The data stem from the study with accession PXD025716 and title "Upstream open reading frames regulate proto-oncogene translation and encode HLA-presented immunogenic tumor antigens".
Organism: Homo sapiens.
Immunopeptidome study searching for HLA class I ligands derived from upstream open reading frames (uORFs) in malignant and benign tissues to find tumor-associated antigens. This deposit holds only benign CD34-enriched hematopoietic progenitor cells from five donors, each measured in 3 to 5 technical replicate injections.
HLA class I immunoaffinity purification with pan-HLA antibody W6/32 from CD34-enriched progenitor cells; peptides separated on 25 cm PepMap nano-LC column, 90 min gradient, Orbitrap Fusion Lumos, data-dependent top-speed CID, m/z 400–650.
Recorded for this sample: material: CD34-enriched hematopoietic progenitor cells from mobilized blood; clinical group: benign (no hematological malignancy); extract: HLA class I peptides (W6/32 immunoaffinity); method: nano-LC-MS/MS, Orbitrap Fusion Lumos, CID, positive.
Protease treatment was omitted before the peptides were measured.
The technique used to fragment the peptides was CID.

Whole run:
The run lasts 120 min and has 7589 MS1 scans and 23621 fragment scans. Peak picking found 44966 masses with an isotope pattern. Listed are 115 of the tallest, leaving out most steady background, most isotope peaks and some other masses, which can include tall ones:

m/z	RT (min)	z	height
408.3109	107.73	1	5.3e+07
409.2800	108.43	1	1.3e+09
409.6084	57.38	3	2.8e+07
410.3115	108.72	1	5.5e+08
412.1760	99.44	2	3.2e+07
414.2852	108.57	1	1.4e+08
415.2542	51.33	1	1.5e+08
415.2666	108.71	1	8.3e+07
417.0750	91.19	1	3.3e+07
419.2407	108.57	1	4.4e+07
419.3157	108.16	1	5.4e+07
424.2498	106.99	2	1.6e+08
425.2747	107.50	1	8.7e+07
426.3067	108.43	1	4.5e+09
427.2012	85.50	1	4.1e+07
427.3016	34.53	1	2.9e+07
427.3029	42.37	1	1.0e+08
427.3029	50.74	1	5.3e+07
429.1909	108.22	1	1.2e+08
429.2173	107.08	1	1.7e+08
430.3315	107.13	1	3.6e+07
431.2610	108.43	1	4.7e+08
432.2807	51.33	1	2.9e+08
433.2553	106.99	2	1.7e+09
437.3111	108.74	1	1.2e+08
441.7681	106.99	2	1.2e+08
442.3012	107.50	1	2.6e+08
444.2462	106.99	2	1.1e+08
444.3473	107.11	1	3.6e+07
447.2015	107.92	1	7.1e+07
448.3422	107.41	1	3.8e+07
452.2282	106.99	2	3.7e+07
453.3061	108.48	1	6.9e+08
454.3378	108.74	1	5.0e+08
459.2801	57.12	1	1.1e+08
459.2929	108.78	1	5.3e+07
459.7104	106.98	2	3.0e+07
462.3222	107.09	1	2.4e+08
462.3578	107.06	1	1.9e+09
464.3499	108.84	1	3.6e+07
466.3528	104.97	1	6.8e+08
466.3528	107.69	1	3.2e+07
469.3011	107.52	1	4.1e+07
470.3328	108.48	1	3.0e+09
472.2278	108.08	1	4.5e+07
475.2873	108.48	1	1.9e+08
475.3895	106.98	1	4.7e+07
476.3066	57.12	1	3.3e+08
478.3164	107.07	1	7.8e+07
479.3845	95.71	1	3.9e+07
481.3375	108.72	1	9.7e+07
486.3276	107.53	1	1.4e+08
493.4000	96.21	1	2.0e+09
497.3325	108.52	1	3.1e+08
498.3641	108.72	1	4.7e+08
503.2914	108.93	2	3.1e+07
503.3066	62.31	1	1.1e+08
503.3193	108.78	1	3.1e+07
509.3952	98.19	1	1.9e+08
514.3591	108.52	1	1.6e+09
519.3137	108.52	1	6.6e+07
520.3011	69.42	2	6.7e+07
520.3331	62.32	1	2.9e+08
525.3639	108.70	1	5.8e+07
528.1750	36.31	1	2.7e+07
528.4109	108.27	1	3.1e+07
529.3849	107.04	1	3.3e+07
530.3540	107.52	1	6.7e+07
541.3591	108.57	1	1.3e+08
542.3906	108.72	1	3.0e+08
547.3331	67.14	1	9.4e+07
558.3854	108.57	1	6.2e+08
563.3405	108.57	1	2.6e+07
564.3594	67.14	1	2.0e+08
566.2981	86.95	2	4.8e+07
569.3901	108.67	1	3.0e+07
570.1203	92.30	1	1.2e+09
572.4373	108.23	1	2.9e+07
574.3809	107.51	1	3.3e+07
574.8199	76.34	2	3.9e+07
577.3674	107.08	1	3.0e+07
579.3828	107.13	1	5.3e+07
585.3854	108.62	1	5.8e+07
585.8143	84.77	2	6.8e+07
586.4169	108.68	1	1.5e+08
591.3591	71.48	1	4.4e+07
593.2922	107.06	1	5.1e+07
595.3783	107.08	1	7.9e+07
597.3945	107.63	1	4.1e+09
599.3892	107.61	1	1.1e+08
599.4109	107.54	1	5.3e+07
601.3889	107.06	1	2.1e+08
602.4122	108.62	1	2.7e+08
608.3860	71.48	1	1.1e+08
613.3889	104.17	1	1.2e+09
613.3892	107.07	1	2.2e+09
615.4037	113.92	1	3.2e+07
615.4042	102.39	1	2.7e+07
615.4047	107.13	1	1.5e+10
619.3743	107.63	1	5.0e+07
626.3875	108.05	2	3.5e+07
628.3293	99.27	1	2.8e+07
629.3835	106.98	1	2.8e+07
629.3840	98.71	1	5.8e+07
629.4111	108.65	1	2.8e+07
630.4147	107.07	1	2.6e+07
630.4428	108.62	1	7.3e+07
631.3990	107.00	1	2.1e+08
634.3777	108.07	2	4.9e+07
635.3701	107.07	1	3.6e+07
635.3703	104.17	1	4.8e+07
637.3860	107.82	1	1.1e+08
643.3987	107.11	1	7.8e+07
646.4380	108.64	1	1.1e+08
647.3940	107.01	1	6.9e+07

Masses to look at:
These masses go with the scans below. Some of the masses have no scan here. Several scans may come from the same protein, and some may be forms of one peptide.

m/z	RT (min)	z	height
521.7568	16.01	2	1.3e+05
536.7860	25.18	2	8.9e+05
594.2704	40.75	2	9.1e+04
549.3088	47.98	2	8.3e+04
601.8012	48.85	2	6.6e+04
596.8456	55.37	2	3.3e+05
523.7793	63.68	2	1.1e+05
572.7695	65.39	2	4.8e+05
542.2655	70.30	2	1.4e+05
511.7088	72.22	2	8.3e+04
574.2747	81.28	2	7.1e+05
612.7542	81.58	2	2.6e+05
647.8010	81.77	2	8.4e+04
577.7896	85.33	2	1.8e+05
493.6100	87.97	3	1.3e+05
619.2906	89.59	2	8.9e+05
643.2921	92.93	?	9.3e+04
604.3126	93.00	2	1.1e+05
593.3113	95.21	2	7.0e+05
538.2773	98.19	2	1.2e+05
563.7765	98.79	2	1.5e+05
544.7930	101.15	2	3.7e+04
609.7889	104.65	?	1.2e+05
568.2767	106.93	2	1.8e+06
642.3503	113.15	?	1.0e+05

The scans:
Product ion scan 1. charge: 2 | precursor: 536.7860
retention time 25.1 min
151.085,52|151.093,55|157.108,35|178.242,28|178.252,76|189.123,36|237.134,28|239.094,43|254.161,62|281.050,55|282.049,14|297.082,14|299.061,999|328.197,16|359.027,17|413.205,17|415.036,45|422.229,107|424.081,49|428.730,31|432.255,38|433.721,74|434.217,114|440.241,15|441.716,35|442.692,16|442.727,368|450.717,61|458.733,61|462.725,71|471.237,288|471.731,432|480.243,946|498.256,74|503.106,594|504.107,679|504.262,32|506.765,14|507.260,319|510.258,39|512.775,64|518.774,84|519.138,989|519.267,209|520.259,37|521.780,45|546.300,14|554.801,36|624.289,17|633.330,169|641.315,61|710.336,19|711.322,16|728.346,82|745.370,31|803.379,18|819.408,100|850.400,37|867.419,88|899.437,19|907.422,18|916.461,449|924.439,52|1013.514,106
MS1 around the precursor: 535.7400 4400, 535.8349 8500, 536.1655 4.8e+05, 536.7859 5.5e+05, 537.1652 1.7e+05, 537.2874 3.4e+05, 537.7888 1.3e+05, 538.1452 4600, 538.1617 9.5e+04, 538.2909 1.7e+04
Possible sequences:
* RPWSNSRGL, almost certain, 99%
From: CDC42 small effector protein 1 (CDC42SE1, Q9NRR8)
Interpreted peaks: 189.123 [y2] | 237.134 [b2-NH3] | 254.161 [b2] | 328.197 [y3-NH3] | 422.229 [b3-H2O] | 432.255 [y4] | 433.721 [b7-H2O++] | 434.217 [b7-NH3++] | 440.241 [b3] | 442.727 [b7++] | 458.733 [y8++] | 462.725 [b8-NH3++] | 471.237 [b8++] | 546.300 [y5] | 624.289 [b5-NH3] | 633.330 [y6] | 641.315 [b5] | 710.336 [b6-H2O] | 711.322 [b6-NH3] | 728.346 [b6] | 819.408 [y7] | 867.419 [b7-NH3] | 899.437 [y8-NH3] | 916.461 [y8] | 924.439 [b8-NH3]

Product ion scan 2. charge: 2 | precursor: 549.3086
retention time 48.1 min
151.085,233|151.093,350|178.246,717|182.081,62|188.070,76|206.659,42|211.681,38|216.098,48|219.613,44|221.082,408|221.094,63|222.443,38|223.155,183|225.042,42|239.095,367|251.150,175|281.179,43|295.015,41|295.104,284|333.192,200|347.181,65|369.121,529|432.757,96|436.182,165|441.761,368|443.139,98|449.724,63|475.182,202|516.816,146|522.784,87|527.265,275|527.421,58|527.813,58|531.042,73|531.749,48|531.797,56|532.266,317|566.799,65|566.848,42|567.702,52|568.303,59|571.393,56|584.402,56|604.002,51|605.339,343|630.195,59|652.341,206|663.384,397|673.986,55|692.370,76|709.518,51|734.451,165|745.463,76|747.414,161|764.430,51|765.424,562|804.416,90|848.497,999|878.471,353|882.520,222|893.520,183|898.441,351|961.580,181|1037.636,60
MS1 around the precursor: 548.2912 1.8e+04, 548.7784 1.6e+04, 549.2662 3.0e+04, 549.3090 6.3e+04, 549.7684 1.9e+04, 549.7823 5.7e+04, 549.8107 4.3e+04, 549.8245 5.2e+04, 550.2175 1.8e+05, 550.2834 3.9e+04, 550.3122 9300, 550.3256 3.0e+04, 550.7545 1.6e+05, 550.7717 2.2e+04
Possible sequences:
* SQHSLVIKW, almost certain, 99%
From: Nuclear receptor-interacting protein 1 (NRIP1, P48552)
Interpreted peaks: 216.098 [b2] | 333.192 [y2] | 432.757 [y7-H2O++] | 441.761 [y7++] | 652.341 [b6] | 745.463 [y6] | 747.414 [b7-H2O] | 765.424 [b7] | 882.520 [y7] | 893.520 [b8]

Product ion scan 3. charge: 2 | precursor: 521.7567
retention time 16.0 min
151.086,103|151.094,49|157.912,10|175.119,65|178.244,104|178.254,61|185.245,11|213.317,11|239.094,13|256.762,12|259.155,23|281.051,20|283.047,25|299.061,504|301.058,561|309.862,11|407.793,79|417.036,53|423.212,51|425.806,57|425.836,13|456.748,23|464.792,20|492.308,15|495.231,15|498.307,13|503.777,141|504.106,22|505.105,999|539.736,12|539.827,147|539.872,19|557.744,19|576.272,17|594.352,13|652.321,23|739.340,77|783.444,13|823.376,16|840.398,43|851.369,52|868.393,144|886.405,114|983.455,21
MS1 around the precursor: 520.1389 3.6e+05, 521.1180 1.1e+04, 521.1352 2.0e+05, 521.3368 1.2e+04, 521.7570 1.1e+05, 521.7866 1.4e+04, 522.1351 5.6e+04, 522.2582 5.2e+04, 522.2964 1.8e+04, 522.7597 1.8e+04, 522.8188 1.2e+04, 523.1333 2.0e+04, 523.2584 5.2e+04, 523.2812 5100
Possible sequences:
* RFYAGGSER, highly likely, 90%
From: NSFL1 cofactor p47 (NSFL1C, Q9UNZ2)
Interpreted peaks: 175.119 [y1] | 576.272 [y6] | 652.321 [b6] | 840.398 [a8] | 851.369 [b8-NH3] | 868.393 [b8] | 886.405 [y8]

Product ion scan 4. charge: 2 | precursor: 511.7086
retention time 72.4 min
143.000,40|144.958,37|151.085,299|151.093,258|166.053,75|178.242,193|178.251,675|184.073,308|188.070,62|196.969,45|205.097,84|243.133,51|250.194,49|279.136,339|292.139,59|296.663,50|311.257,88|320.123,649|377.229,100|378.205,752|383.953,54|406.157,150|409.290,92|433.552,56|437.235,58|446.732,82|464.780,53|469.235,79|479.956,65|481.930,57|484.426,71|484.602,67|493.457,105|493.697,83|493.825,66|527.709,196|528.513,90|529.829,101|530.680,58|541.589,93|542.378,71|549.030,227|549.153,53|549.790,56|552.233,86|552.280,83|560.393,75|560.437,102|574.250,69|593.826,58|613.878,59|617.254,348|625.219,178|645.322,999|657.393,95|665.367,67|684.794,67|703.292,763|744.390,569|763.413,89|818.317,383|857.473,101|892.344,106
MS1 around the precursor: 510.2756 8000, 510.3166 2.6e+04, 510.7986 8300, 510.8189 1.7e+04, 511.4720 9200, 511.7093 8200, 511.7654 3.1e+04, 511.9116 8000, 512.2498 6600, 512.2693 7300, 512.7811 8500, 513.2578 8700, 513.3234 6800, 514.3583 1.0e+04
Possible sequences:
* EEFPAEDW, highly likely, 95%
From: 26S proteasome complex subunit SEM1 (SEM1, P60896)
Interpreted peaks: 205.097 [y1] | 320.123 [y2] | 406.157 [b3] | 574.250 [b5] | 617.254 [y5] | 703.292 [b6] | 818.317 [b7]

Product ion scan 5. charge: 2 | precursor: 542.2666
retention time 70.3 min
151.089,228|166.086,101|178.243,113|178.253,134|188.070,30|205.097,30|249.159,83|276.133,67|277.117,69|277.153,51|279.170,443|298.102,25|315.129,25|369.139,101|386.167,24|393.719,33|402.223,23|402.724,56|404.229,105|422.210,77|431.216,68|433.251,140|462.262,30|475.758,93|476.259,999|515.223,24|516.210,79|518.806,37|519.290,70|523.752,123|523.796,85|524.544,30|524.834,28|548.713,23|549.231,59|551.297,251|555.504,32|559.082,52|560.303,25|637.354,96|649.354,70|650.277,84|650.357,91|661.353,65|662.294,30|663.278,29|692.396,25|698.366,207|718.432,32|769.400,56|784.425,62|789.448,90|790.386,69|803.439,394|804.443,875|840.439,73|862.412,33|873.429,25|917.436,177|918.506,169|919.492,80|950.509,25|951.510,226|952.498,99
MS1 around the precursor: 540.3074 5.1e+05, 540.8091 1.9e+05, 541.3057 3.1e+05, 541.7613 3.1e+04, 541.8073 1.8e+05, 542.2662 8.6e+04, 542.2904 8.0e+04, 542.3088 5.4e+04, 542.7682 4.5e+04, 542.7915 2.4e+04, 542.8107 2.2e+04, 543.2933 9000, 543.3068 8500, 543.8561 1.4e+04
Possible sequences:
* QDAAFFKAW, almost certain, 99%
From: Interferon regulatory factor 9 (IRF9, Q00978)
Interpreted peaks: 205.097 [y1] | 276.133 [y2] | 298.102 [b3-NH3] | 315.129 [b3] | 369.139 [b4-NH3] | 386.167 [b4] | 404.229 [y3] | 431.216 [b8-H2O++] | 515.223 [b5-H2O] | 516.210 [b5-NH3] | 551.297 [y4] | 662.294 [b6-H2O] | 663.278 [b6-NH3] | 698.366 [y5] | 769.400 [y6] | 790.386 [b7-H2O] | 840.439 [y7] | 862.412 [b8-NH3]
Further peaks fit a co-eluting peptide: GELFLTKEF [z=2] - 166.086 [y1] | 560.303 [b5] | 637.354 [y5] | 661.353 [b6] | 784.425 [y6] | 789.448 [b7]

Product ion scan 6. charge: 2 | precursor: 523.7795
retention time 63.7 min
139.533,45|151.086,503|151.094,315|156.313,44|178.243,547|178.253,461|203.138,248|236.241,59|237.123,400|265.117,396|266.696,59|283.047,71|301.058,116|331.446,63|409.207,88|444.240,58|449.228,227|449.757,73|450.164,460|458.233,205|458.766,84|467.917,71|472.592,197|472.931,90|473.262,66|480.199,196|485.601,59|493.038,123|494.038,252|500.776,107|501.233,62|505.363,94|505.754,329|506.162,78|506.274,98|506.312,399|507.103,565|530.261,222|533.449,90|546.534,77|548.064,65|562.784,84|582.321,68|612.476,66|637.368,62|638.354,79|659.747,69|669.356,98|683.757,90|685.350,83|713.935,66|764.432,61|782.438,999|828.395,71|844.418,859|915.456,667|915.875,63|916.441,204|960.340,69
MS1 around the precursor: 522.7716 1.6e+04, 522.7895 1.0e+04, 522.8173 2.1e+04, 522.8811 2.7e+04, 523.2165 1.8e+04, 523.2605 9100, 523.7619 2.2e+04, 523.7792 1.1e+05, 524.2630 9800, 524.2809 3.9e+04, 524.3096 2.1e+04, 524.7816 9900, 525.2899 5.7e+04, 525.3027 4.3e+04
Possible sequences:
* TYLSHLEAL, almost certain, 99%
From: Breakpoint cluster region protein (BCR, P11274)
Interpreted peaks: 203.138 [y2] | 237.123 [a2] | 265.117 [b2] | 449.228 [b8-H2O++] | 458.233 [b8++] | 582.321 [y5] | 669.356 [y6] | 764.432 [y7-H2O] | 782.438 [y7] | 844.418 [b7] | 915.456 [b8]

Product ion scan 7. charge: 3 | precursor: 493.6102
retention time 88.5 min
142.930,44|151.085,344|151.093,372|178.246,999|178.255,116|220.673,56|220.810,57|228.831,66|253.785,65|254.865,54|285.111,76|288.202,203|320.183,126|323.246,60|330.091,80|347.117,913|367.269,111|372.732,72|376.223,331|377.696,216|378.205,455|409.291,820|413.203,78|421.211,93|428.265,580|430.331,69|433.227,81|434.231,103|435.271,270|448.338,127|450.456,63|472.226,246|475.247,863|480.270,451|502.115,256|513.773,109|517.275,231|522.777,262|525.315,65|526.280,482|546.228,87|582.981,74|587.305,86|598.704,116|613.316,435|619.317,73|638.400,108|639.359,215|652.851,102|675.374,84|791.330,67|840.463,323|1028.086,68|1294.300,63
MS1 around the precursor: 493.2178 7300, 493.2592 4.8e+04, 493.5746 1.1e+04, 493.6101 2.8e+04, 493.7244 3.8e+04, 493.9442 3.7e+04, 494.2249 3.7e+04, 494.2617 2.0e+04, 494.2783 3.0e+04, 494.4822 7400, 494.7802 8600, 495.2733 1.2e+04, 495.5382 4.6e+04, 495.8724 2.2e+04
Possible sequences:
* KIWPLSDFGFLR, almost certain, 99%
From: Mitochondrial inner membrane protease subunit 1 (IMMP1L, Q96LU5)
Interpreted peaks: 288.202 [y2] | 320.183 [y5++] | 377.696 [y6++] | 413.203 [int PLSD] | 421.211 [y7++] | 428.265 [b3] | 435.271 [y3] | 513.773 [b9-H2O++] | 517.275 [y9-H2O++] | 522.777 [b9++] | 525.315 [b4] | 526.280 [y9++] | 587.305 [b10-H2O++] | 619.317 [y10++] | 638.400 [b5] | 639.359 [y5] | 652.851 [b11++] | 840.463 [b7]

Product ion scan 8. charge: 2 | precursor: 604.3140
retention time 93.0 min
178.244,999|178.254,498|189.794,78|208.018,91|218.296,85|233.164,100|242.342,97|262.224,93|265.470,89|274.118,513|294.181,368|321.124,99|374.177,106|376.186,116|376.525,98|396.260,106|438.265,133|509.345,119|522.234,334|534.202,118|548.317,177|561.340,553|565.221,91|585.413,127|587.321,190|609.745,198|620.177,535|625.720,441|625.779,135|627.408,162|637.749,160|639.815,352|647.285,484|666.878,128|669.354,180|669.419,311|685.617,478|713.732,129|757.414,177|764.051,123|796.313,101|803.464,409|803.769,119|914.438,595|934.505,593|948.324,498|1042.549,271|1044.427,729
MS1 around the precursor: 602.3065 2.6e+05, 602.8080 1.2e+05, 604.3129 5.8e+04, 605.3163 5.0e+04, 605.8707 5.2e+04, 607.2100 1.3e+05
Possible sequences:
* SWMELPGLKF, almost certain, 99%
From: Oxidative stress-induced growth inhibitor 2 (OSGIN2, Q9Y236)
Interpreted peaks: 274.118 [b2] | 294.181 [y2] | 396.260 [int PGLK] | 534.202 [b4] | 561.340 [y5] | 647.285 [b5] | 803.464 [y7] | 914.438 [b8] | 934.505 [y8]

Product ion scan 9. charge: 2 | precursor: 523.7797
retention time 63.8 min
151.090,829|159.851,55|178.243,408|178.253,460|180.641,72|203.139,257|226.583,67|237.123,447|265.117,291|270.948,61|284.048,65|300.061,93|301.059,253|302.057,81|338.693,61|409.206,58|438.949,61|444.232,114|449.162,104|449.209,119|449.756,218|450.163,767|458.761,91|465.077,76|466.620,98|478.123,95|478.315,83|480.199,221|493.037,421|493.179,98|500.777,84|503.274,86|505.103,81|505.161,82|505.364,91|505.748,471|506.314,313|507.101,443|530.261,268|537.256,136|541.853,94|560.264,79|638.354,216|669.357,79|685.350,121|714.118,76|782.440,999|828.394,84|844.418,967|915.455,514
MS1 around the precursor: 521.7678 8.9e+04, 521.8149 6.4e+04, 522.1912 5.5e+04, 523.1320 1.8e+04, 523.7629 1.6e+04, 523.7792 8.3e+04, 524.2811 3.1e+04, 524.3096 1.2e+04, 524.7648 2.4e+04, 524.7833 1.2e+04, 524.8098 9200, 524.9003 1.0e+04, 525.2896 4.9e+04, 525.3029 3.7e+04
Same precursor as scan 6 and at about the same time. Shared peaks include that scan's b2, b7, b8, y2, y6 and y7.
Possible sequences:
* TYLSHLEAL, almost certain, 98%
From: Breakpoint cluster region protein (BCR, P11274)
Interpreted peaks: 203.139 [y2] | 237.123 [a2] | 265.117 [b2] | 669.357 [y6] | 782.440 [y7] | 844.418 [b7] | 915.455 [b8]

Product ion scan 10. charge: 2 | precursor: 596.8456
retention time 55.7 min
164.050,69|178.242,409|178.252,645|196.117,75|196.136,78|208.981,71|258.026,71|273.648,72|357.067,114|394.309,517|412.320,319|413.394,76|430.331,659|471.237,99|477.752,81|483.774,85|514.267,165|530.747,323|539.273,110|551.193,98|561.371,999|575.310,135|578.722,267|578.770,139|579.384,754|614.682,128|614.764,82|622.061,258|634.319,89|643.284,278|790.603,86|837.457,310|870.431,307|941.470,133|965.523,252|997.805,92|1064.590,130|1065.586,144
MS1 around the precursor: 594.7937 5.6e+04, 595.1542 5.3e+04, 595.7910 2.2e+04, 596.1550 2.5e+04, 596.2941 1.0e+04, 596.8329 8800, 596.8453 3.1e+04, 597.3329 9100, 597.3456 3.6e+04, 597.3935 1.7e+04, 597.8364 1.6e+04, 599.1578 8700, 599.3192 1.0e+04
Possible sequences: no peptide assigned

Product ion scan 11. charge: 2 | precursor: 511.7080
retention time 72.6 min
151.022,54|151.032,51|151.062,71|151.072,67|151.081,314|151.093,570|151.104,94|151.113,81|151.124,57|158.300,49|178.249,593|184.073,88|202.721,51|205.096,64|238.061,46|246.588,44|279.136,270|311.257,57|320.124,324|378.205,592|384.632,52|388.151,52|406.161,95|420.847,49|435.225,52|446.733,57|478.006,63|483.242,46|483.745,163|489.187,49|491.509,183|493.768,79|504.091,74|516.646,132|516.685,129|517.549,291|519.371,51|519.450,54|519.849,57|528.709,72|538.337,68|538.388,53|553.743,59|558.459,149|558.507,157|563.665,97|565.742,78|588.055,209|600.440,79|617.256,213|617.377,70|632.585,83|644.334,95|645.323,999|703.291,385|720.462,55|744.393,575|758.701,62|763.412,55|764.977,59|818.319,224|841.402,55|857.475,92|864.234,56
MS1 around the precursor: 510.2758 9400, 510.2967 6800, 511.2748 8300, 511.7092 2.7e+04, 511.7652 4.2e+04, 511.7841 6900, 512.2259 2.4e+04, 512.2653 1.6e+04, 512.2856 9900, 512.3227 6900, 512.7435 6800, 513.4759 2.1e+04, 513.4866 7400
Same precursor as scan 4 and at about the same time. The peaks in common include scan 4's b3, b6, b7, y1, y2 and y5.
Possible sequences:
* EEFPAEDW, highly likely, 85%
From: 26S proteasome complex subunit SEM1 (SEM1, P60896)
Interpreted peaks: 205.096 [y1] | 320.124 [y2] | 388.151 [b3-H2O] | 406.161 [b3] | 617.256 [y5] | 703.291 [b6] | 818.319 [b7]

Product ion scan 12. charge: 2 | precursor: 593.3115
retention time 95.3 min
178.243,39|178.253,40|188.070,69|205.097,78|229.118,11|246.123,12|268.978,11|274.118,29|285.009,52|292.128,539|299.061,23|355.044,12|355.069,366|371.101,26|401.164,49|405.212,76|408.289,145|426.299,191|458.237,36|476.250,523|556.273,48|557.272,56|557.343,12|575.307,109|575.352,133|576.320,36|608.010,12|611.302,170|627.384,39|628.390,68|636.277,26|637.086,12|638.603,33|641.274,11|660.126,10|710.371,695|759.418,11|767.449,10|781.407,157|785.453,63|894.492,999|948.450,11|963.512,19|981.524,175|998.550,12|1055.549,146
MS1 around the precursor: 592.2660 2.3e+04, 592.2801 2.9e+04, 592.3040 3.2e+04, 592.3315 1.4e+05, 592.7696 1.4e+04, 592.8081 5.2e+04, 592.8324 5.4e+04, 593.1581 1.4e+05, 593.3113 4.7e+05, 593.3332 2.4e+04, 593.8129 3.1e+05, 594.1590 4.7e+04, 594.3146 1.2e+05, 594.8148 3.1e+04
Possible sequences:
* VEGDPIVALSW, almost certain, 99%
From: Mediator of RNA polymerase II transcription subunit 16 (MED16, Q9Y2X0)
Interpreted peaks: 205.097 [y1] | 229.118 [b2] | 274.118 [y2-H2O] | 292.128 [y2] | 401.164 [b4] | 405.212 [y3] | 458.237 [y4-H2O] | 476.250 [y4] | 611.302 [b6] | 710.371 [b7] | 767.449 [y7-H2O] | 781.407 [b8] | 785.453 [y7] | 894.492 [b9] | 963.512 [b10-H2O] | 981.524 [b10]

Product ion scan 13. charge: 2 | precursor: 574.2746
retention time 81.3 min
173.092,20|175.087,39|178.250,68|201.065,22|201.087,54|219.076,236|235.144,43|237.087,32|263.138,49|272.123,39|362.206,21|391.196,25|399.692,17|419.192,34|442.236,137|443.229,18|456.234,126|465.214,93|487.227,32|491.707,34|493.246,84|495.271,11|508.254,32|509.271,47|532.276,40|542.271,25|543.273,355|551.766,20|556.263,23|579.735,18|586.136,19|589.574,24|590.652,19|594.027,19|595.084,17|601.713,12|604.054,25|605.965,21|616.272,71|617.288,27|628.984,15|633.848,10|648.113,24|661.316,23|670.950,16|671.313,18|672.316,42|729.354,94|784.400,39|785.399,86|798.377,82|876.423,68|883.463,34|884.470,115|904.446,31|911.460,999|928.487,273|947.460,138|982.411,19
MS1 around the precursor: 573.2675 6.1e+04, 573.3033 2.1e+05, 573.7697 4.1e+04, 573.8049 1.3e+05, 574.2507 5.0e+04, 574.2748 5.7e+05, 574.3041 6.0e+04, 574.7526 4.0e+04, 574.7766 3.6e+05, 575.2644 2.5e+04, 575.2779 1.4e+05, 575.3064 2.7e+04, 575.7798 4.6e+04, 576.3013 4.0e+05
Possible sequences:
* AEQQVNQLAM[Oxidation], about even, 45%
From: Sphingosine-1-phosphate transporter SPNS2 (SPNS2, Q8IVW8), if the peptide is right
Interpreted peaks: 173.092 [a2] | 201.087 [b2] | 237.087 [y2] | 542.271 [precursor-CH4SO++] | 556.263 [b5] | 798.377 [b7] | 883.463 [a8] | 911.460 [b8] | 947.460 [y8]

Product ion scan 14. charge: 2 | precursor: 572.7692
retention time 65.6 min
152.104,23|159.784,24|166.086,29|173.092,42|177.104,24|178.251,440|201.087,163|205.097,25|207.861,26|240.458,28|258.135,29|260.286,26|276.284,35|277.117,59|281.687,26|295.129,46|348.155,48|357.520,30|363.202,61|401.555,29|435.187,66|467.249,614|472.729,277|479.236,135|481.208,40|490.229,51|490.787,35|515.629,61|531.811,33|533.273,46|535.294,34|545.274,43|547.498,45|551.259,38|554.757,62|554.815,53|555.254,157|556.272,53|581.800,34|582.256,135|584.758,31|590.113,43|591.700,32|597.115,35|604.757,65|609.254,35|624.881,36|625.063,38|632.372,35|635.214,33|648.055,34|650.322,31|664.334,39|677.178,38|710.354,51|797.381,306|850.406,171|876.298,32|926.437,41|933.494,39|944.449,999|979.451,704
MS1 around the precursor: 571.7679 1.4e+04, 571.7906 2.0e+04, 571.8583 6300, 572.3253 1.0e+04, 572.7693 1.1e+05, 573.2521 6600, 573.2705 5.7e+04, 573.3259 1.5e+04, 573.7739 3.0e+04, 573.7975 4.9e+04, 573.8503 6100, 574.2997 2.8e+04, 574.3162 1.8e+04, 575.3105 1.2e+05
Possible sequences:
* AEFSKTWEF, almost certain, 99%
From: Protein phosphatase 1L (PPM1L, Q5SGD2)
Interpreted peaks: 166.086 [y1] | 173.092 [a2] | 201.087 [b2] | 277.117 [y2-H2O] | 295.129 [y2] | 348.155 [b3] | 363.202 [int FSK] | 435.187 [b4] | 472.729 [y7++] | 481.208 [y3] | 490.229 [b8++] | 545.274 [b5-H2O] | 582.256 [y4] | 664.334 [b6] | 710.354 [y5] | 797.381 [y6] | 850.406 [b7] | 926.437 [y7-H2O] | 944.449 [y7] | 979.451 [b8]

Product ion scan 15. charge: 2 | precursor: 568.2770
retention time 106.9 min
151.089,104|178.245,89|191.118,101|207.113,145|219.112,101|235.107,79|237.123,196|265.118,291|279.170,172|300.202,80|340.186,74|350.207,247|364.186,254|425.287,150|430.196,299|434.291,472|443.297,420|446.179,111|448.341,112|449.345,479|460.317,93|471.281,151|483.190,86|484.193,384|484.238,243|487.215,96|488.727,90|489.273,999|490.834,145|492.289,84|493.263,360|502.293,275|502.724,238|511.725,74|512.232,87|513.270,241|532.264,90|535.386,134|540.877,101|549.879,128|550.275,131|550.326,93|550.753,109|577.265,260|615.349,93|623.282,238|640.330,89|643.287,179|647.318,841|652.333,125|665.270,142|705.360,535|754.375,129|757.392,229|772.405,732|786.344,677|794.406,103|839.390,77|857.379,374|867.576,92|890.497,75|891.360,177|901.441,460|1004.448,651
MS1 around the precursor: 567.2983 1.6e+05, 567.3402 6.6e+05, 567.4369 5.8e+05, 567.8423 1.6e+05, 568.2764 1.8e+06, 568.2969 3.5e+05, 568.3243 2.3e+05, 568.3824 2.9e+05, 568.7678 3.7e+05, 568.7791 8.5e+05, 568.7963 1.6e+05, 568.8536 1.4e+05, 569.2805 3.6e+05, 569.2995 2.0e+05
Possible sequences:
* TYNPFYAFL, almost certain, 99%
From: Nucleolar MIF4G domain-containing protein 1 (NOM1, Q5C9Z4)
Interpreted peaks: 237.123 [a2] | 265.118 [b2] | 279.170 [y2] | 350.207 [y3] | 513.270 [y4] | 623.282 [b5] | 757.392 [y6] | 786.344 [b6] | 857.379 [b7] | 1004.448 [b8]

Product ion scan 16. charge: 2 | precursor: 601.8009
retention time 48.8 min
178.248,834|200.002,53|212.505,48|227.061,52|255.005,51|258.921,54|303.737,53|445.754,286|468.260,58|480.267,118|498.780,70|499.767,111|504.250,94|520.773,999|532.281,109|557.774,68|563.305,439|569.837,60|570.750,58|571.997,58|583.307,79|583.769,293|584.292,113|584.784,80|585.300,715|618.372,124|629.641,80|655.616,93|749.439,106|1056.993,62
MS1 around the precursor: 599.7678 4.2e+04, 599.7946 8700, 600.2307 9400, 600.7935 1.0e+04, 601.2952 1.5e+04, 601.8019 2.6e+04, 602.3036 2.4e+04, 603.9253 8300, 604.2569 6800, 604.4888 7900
Possible sequences: no confident match

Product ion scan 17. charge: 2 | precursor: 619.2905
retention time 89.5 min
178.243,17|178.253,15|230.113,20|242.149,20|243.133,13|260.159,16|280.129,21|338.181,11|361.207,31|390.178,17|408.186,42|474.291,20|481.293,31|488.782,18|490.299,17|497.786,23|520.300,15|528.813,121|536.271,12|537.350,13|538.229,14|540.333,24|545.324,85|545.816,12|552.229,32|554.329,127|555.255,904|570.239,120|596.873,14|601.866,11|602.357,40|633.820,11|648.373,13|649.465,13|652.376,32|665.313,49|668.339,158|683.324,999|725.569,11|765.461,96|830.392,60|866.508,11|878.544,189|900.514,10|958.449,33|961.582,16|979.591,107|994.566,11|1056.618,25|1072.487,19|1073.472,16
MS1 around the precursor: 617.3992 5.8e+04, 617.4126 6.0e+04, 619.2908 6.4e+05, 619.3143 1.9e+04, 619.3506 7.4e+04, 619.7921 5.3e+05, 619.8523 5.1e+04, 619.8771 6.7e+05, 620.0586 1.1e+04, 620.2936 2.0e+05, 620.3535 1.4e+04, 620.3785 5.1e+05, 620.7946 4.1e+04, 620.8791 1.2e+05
Possible sequences:
* EEPDVIFQNF, almost certain, 99%
From: TRAF-type zinc finger domain-containing protein 1 (TRAFD1, O14545)
Interpreted peaks: 280.129 [y2] | 390.178 [y3-H2O] | 408.186 [y3] | 538.229 [y4-NH3] | 552.229 [b5-H2O] | 555.255 [y4] | 570.239 [b5] | 665.313 [b6-H2O] | 668.339 [y5] | 683.324 [b6] | 830.392 [b7] | 958.449 [b8] | 1072.487 [b9]
Further peaks fit a co-eluting peptide: LPRVADILTQL [z=2] - 260.159 [y2] | 361.207 [y3] | 474.291 [y4] | 537.350 [b5] | 652.376 [b6] | 765.461 [b7] | 878.544 [b8] | 979.591 [b9]

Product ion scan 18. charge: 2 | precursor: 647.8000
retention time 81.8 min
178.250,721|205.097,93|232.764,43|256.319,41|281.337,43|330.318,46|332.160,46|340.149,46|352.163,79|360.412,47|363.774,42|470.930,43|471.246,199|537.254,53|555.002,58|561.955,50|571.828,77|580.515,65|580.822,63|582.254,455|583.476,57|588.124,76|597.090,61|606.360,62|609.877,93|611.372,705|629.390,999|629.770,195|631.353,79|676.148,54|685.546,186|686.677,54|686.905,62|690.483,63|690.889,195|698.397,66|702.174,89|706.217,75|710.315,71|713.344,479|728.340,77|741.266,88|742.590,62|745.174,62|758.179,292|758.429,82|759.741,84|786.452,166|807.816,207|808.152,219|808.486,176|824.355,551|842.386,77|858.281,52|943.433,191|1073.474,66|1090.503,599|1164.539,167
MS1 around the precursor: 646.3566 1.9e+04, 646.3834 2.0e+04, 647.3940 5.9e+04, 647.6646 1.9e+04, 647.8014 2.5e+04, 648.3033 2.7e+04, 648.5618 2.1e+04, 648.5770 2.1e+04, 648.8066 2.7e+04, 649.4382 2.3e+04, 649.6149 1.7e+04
Possible sequences:
* EEVINQETFW, almost certain, 99%
From: Rap guanine nucleotide exchange factor 2 (RAPGEF2, Q9Y4G8)
Interpreted peaks: 205.097 [y1] | 340.149 [b3-H2O] | 352.163 [y2] | 471.246 [b4] | 582.254 [y4] | 710.315 [y5] | 713.344 [b6] | 824.355 [y6] | 842.386 [b7] | 943.433 [b8] | 1073.474 [b9-NH3] | 1090.503 [b9]

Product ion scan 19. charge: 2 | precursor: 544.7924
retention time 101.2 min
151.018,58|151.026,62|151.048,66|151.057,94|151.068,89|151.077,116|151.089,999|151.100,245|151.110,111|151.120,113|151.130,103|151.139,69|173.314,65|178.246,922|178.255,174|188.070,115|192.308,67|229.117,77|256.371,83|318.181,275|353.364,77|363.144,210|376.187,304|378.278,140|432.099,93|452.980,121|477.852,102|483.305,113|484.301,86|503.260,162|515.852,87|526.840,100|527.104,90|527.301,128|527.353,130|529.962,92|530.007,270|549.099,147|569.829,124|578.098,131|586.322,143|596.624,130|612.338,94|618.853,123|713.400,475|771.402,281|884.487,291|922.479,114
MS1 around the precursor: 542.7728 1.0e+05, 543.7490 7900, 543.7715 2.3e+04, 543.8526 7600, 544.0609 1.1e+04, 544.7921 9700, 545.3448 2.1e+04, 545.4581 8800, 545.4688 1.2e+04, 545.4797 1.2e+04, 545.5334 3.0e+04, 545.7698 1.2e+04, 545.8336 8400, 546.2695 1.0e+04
Possible sequences:
* VEFPIGQIW, almost certain, 99%
From: von Willebrand factor C and EGF domain-containing protein (VWCE, Q96DN2)
Interpreted peaks: 229.117 [b2] | 318.181 [y2] | 376.187 [b3] | 503.260 [y4] | 586.322 [b5] | 713.400 [y6] | 771.402 [b7] | 884.487 [b8]

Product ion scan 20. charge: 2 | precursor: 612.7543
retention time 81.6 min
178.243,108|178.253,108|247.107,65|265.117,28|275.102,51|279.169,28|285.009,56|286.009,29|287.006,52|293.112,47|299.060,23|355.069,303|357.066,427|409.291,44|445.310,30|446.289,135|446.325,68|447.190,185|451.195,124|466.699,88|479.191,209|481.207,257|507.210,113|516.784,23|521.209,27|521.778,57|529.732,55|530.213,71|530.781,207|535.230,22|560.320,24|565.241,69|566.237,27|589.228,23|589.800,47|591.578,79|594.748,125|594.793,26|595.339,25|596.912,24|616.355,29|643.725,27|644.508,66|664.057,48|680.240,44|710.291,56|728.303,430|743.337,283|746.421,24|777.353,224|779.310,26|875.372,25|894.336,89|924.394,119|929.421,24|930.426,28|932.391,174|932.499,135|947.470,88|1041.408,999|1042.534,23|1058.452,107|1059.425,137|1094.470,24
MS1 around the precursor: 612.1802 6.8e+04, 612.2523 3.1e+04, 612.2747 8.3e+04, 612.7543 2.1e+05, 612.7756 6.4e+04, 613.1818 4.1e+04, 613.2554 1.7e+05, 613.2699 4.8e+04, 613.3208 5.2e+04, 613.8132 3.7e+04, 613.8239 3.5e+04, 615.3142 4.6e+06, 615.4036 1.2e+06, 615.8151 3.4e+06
Possible sequences:
* EYGFYHDFF, almost certain, 99%
From: Threonine--tRNA ligase, mitochondrial (TARS2, Q9BW92)
Interpreted peaks: 265.117 [a2] | 275.102 [b2-H2O] | 293.112 [b2] | 466.699 [y7++] | 479.191 [b4-H2O] | 521.209 [b8-H2O++] | 530.213 [b8++] | 565.241 [y4] | 710.291 [y5-H2O] | 728.303 [y5] | 779.310 [b6-H2O] | 875.372 [y6] | 894.336 [b7-H2O] | 932.391 [y7] | 1041.408 [b8-H2O] | 1059.425 [b8]
Further peaks fit a co-eluting peptide: AEVM[Oxidation]PAQWEF [z=2] - 447.190 [b4] | 481.207 [y3] | 743.337 [b7] | 777.353 [y6] | 924.394 [y7] | 929.421 [b8] | 1058.452 [b9]

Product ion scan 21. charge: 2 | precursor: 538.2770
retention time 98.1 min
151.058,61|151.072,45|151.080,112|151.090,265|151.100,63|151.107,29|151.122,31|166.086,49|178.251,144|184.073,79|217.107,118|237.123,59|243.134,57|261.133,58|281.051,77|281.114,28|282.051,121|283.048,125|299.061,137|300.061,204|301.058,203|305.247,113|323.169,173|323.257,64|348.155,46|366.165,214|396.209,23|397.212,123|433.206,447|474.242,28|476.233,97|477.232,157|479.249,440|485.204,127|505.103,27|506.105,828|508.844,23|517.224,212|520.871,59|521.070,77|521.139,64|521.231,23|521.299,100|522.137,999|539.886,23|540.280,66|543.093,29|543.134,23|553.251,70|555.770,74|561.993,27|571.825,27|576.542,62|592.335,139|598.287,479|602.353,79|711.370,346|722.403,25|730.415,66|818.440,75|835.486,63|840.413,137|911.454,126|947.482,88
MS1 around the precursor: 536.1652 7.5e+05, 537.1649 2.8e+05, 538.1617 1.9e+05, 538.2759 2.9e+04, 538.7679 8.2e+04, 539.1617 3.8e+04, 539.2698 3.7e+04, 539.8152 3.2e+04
Possible sequences:
* SYAYILEAF-[Amidated], highly likely, 90%
From: Y+L amino acid transporter 1 (SLC7A7, Q9UM01) (or a close relative)
Interpreted peaks: 485.204 [b4] | 598.287 [b5] | 711.370 [b6] | 840.413 [b7] | 911.454 [b8]

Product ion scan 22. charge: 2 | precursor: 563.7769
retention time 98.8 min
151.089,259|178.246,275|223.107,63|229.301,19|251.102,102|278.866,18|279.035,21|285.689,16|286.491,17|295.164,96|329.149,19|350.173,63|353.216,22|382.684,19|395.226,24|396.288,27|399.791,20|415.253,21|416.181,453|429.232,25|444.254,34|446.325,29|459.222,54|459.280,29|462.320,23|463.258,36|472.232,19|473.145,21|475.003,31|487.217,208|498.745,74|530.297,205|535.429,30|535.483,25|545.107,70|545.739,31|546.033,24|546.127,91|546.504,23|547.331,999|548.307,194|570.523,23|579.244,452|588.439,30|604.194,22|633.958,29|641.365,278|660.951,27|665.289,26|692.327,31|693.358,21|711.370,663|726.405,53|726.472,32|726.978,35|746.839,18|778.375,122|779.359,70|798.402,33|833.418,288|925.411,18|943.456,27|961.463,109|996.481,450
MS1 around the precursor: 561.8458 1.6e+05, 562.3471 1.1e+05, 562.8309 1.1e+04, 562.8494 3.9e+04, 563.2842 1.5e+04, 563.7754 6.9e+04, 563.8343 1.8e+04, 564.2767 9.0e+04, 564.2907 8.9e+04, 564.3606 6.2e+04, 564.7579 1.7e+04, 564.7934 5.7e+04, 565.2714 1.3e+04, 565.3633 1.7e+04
Possible sequences:
* AYISLYSYF, almost certain, 99%
From: Death-inducer obliterator 1 (DIDO1, Q9BTC0)
Interpreted peaks: 329.149 [y2] | 416.181 [y3] | 530.297 [b5-H2O] | 548.307 [b5] | 579.244 [y4] | 692.327 [y5] | 693.358 [b6-H2O] | 711.370 [b6] | 779.359 [y6] | 798.402 [b7] | 943.456 [b8-H2O] | 961.463 [b8]

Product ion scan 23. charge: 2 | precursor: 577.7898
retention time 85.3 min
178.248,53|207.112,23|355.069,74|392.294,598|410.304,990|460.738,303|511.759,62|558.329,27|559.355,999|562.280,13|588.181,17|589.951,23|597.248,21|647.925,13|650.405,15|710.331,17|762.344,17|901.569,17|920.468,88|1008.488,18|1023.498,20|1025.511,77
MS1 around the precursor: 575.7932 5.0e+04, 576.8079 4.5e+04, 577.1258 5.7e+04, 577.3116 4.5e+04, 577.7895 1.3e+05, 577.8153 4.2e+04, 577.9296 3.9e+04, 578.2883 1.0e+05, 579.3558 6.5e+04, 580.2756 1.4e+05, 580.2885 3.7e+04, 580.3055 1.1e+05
Possible sequences:
* AYPILYMHF, highly likely, 90%
From: E3 SUMO-protein ligase KIAA1586 (KIAA1586, Q9HCI6)
Interpreted peaks: 207.112 [a2] | 460.738 [y7++] | 558.329 [b5] | 597.248 [y4] | 710.331 [y5] | 920.468 [y7]

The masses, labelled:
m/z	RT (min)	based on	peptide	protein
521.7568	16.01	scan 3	RFYAGGSER	NSFL1C
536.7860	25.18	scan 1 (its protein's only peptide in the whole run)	RPWSNSRGL	CDC42SE1 (rests on one peptide)
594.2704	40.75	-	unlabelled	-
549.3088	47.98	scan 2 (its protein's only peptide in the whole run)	SQHSLVIKW	NRIP1 (rests on one peptide)
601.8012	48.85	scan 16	unlabelled	-
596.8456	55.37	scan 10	unlabelled	-
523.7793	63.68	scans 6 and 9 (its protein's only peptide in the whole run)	TYLSHLEAL	BCR (rests on one peptide)
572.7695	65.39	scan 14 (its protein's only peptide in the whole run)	AEFSKTWEF	PPM1L (rests on one peptide)
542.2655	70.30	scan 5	QDAAFFKAW	IRF9
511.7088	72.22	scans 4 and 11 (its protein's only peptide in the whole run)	EEFPAEDW	SEM1 (rests on one peptide)
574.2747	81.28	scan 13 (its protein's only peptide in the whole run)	AEQQVNQLAM[Oxidation] (only a guess)	SPNS2, if the peptide is right (rests on one peptide)
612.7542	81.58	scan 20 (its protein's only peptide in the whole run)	EYGFYHDFF	TARS2 (rests on one peptide)
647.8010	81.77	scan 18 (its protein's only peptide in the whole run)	EEVINQETFW	RAPGEF2 (rests on one peptide)
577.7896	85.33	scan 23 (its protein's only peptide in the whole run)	AYPILYMHF	KIAA1586 (rests on one peptide)
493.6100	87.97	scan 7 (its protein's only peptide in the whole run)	KIWPLSDFGFLR	IMMP1L (rests on one peptide)
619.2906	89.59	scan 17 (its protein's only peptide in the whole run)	EEPDVIFQNF	TRAFD1 (rests on one peptide)
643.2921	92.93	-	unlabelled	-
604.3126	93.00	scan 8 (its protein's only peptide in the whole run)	SWMELPGLKF	OSGIN2 (rests on one peptide)
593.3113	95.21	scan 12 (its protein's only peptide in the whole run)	VEGDPIVALSW	MED16 (rests on one peptide)
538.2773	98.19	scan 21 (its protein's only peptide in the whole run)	SYAYILEAF-[Amidated]	SLC7A7 (or a close relative) (rests on one peptide)
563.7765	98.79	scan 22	AYISLYSYF	DIDO1
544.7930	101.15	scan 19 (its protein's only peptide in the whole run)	VEFPIGQIW	VWCE (rests on one peptide)
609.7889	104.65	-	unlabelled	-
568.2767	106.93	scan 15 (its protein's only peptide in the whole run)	TYNPFYAFL	NOM1 (rests on one peptide)
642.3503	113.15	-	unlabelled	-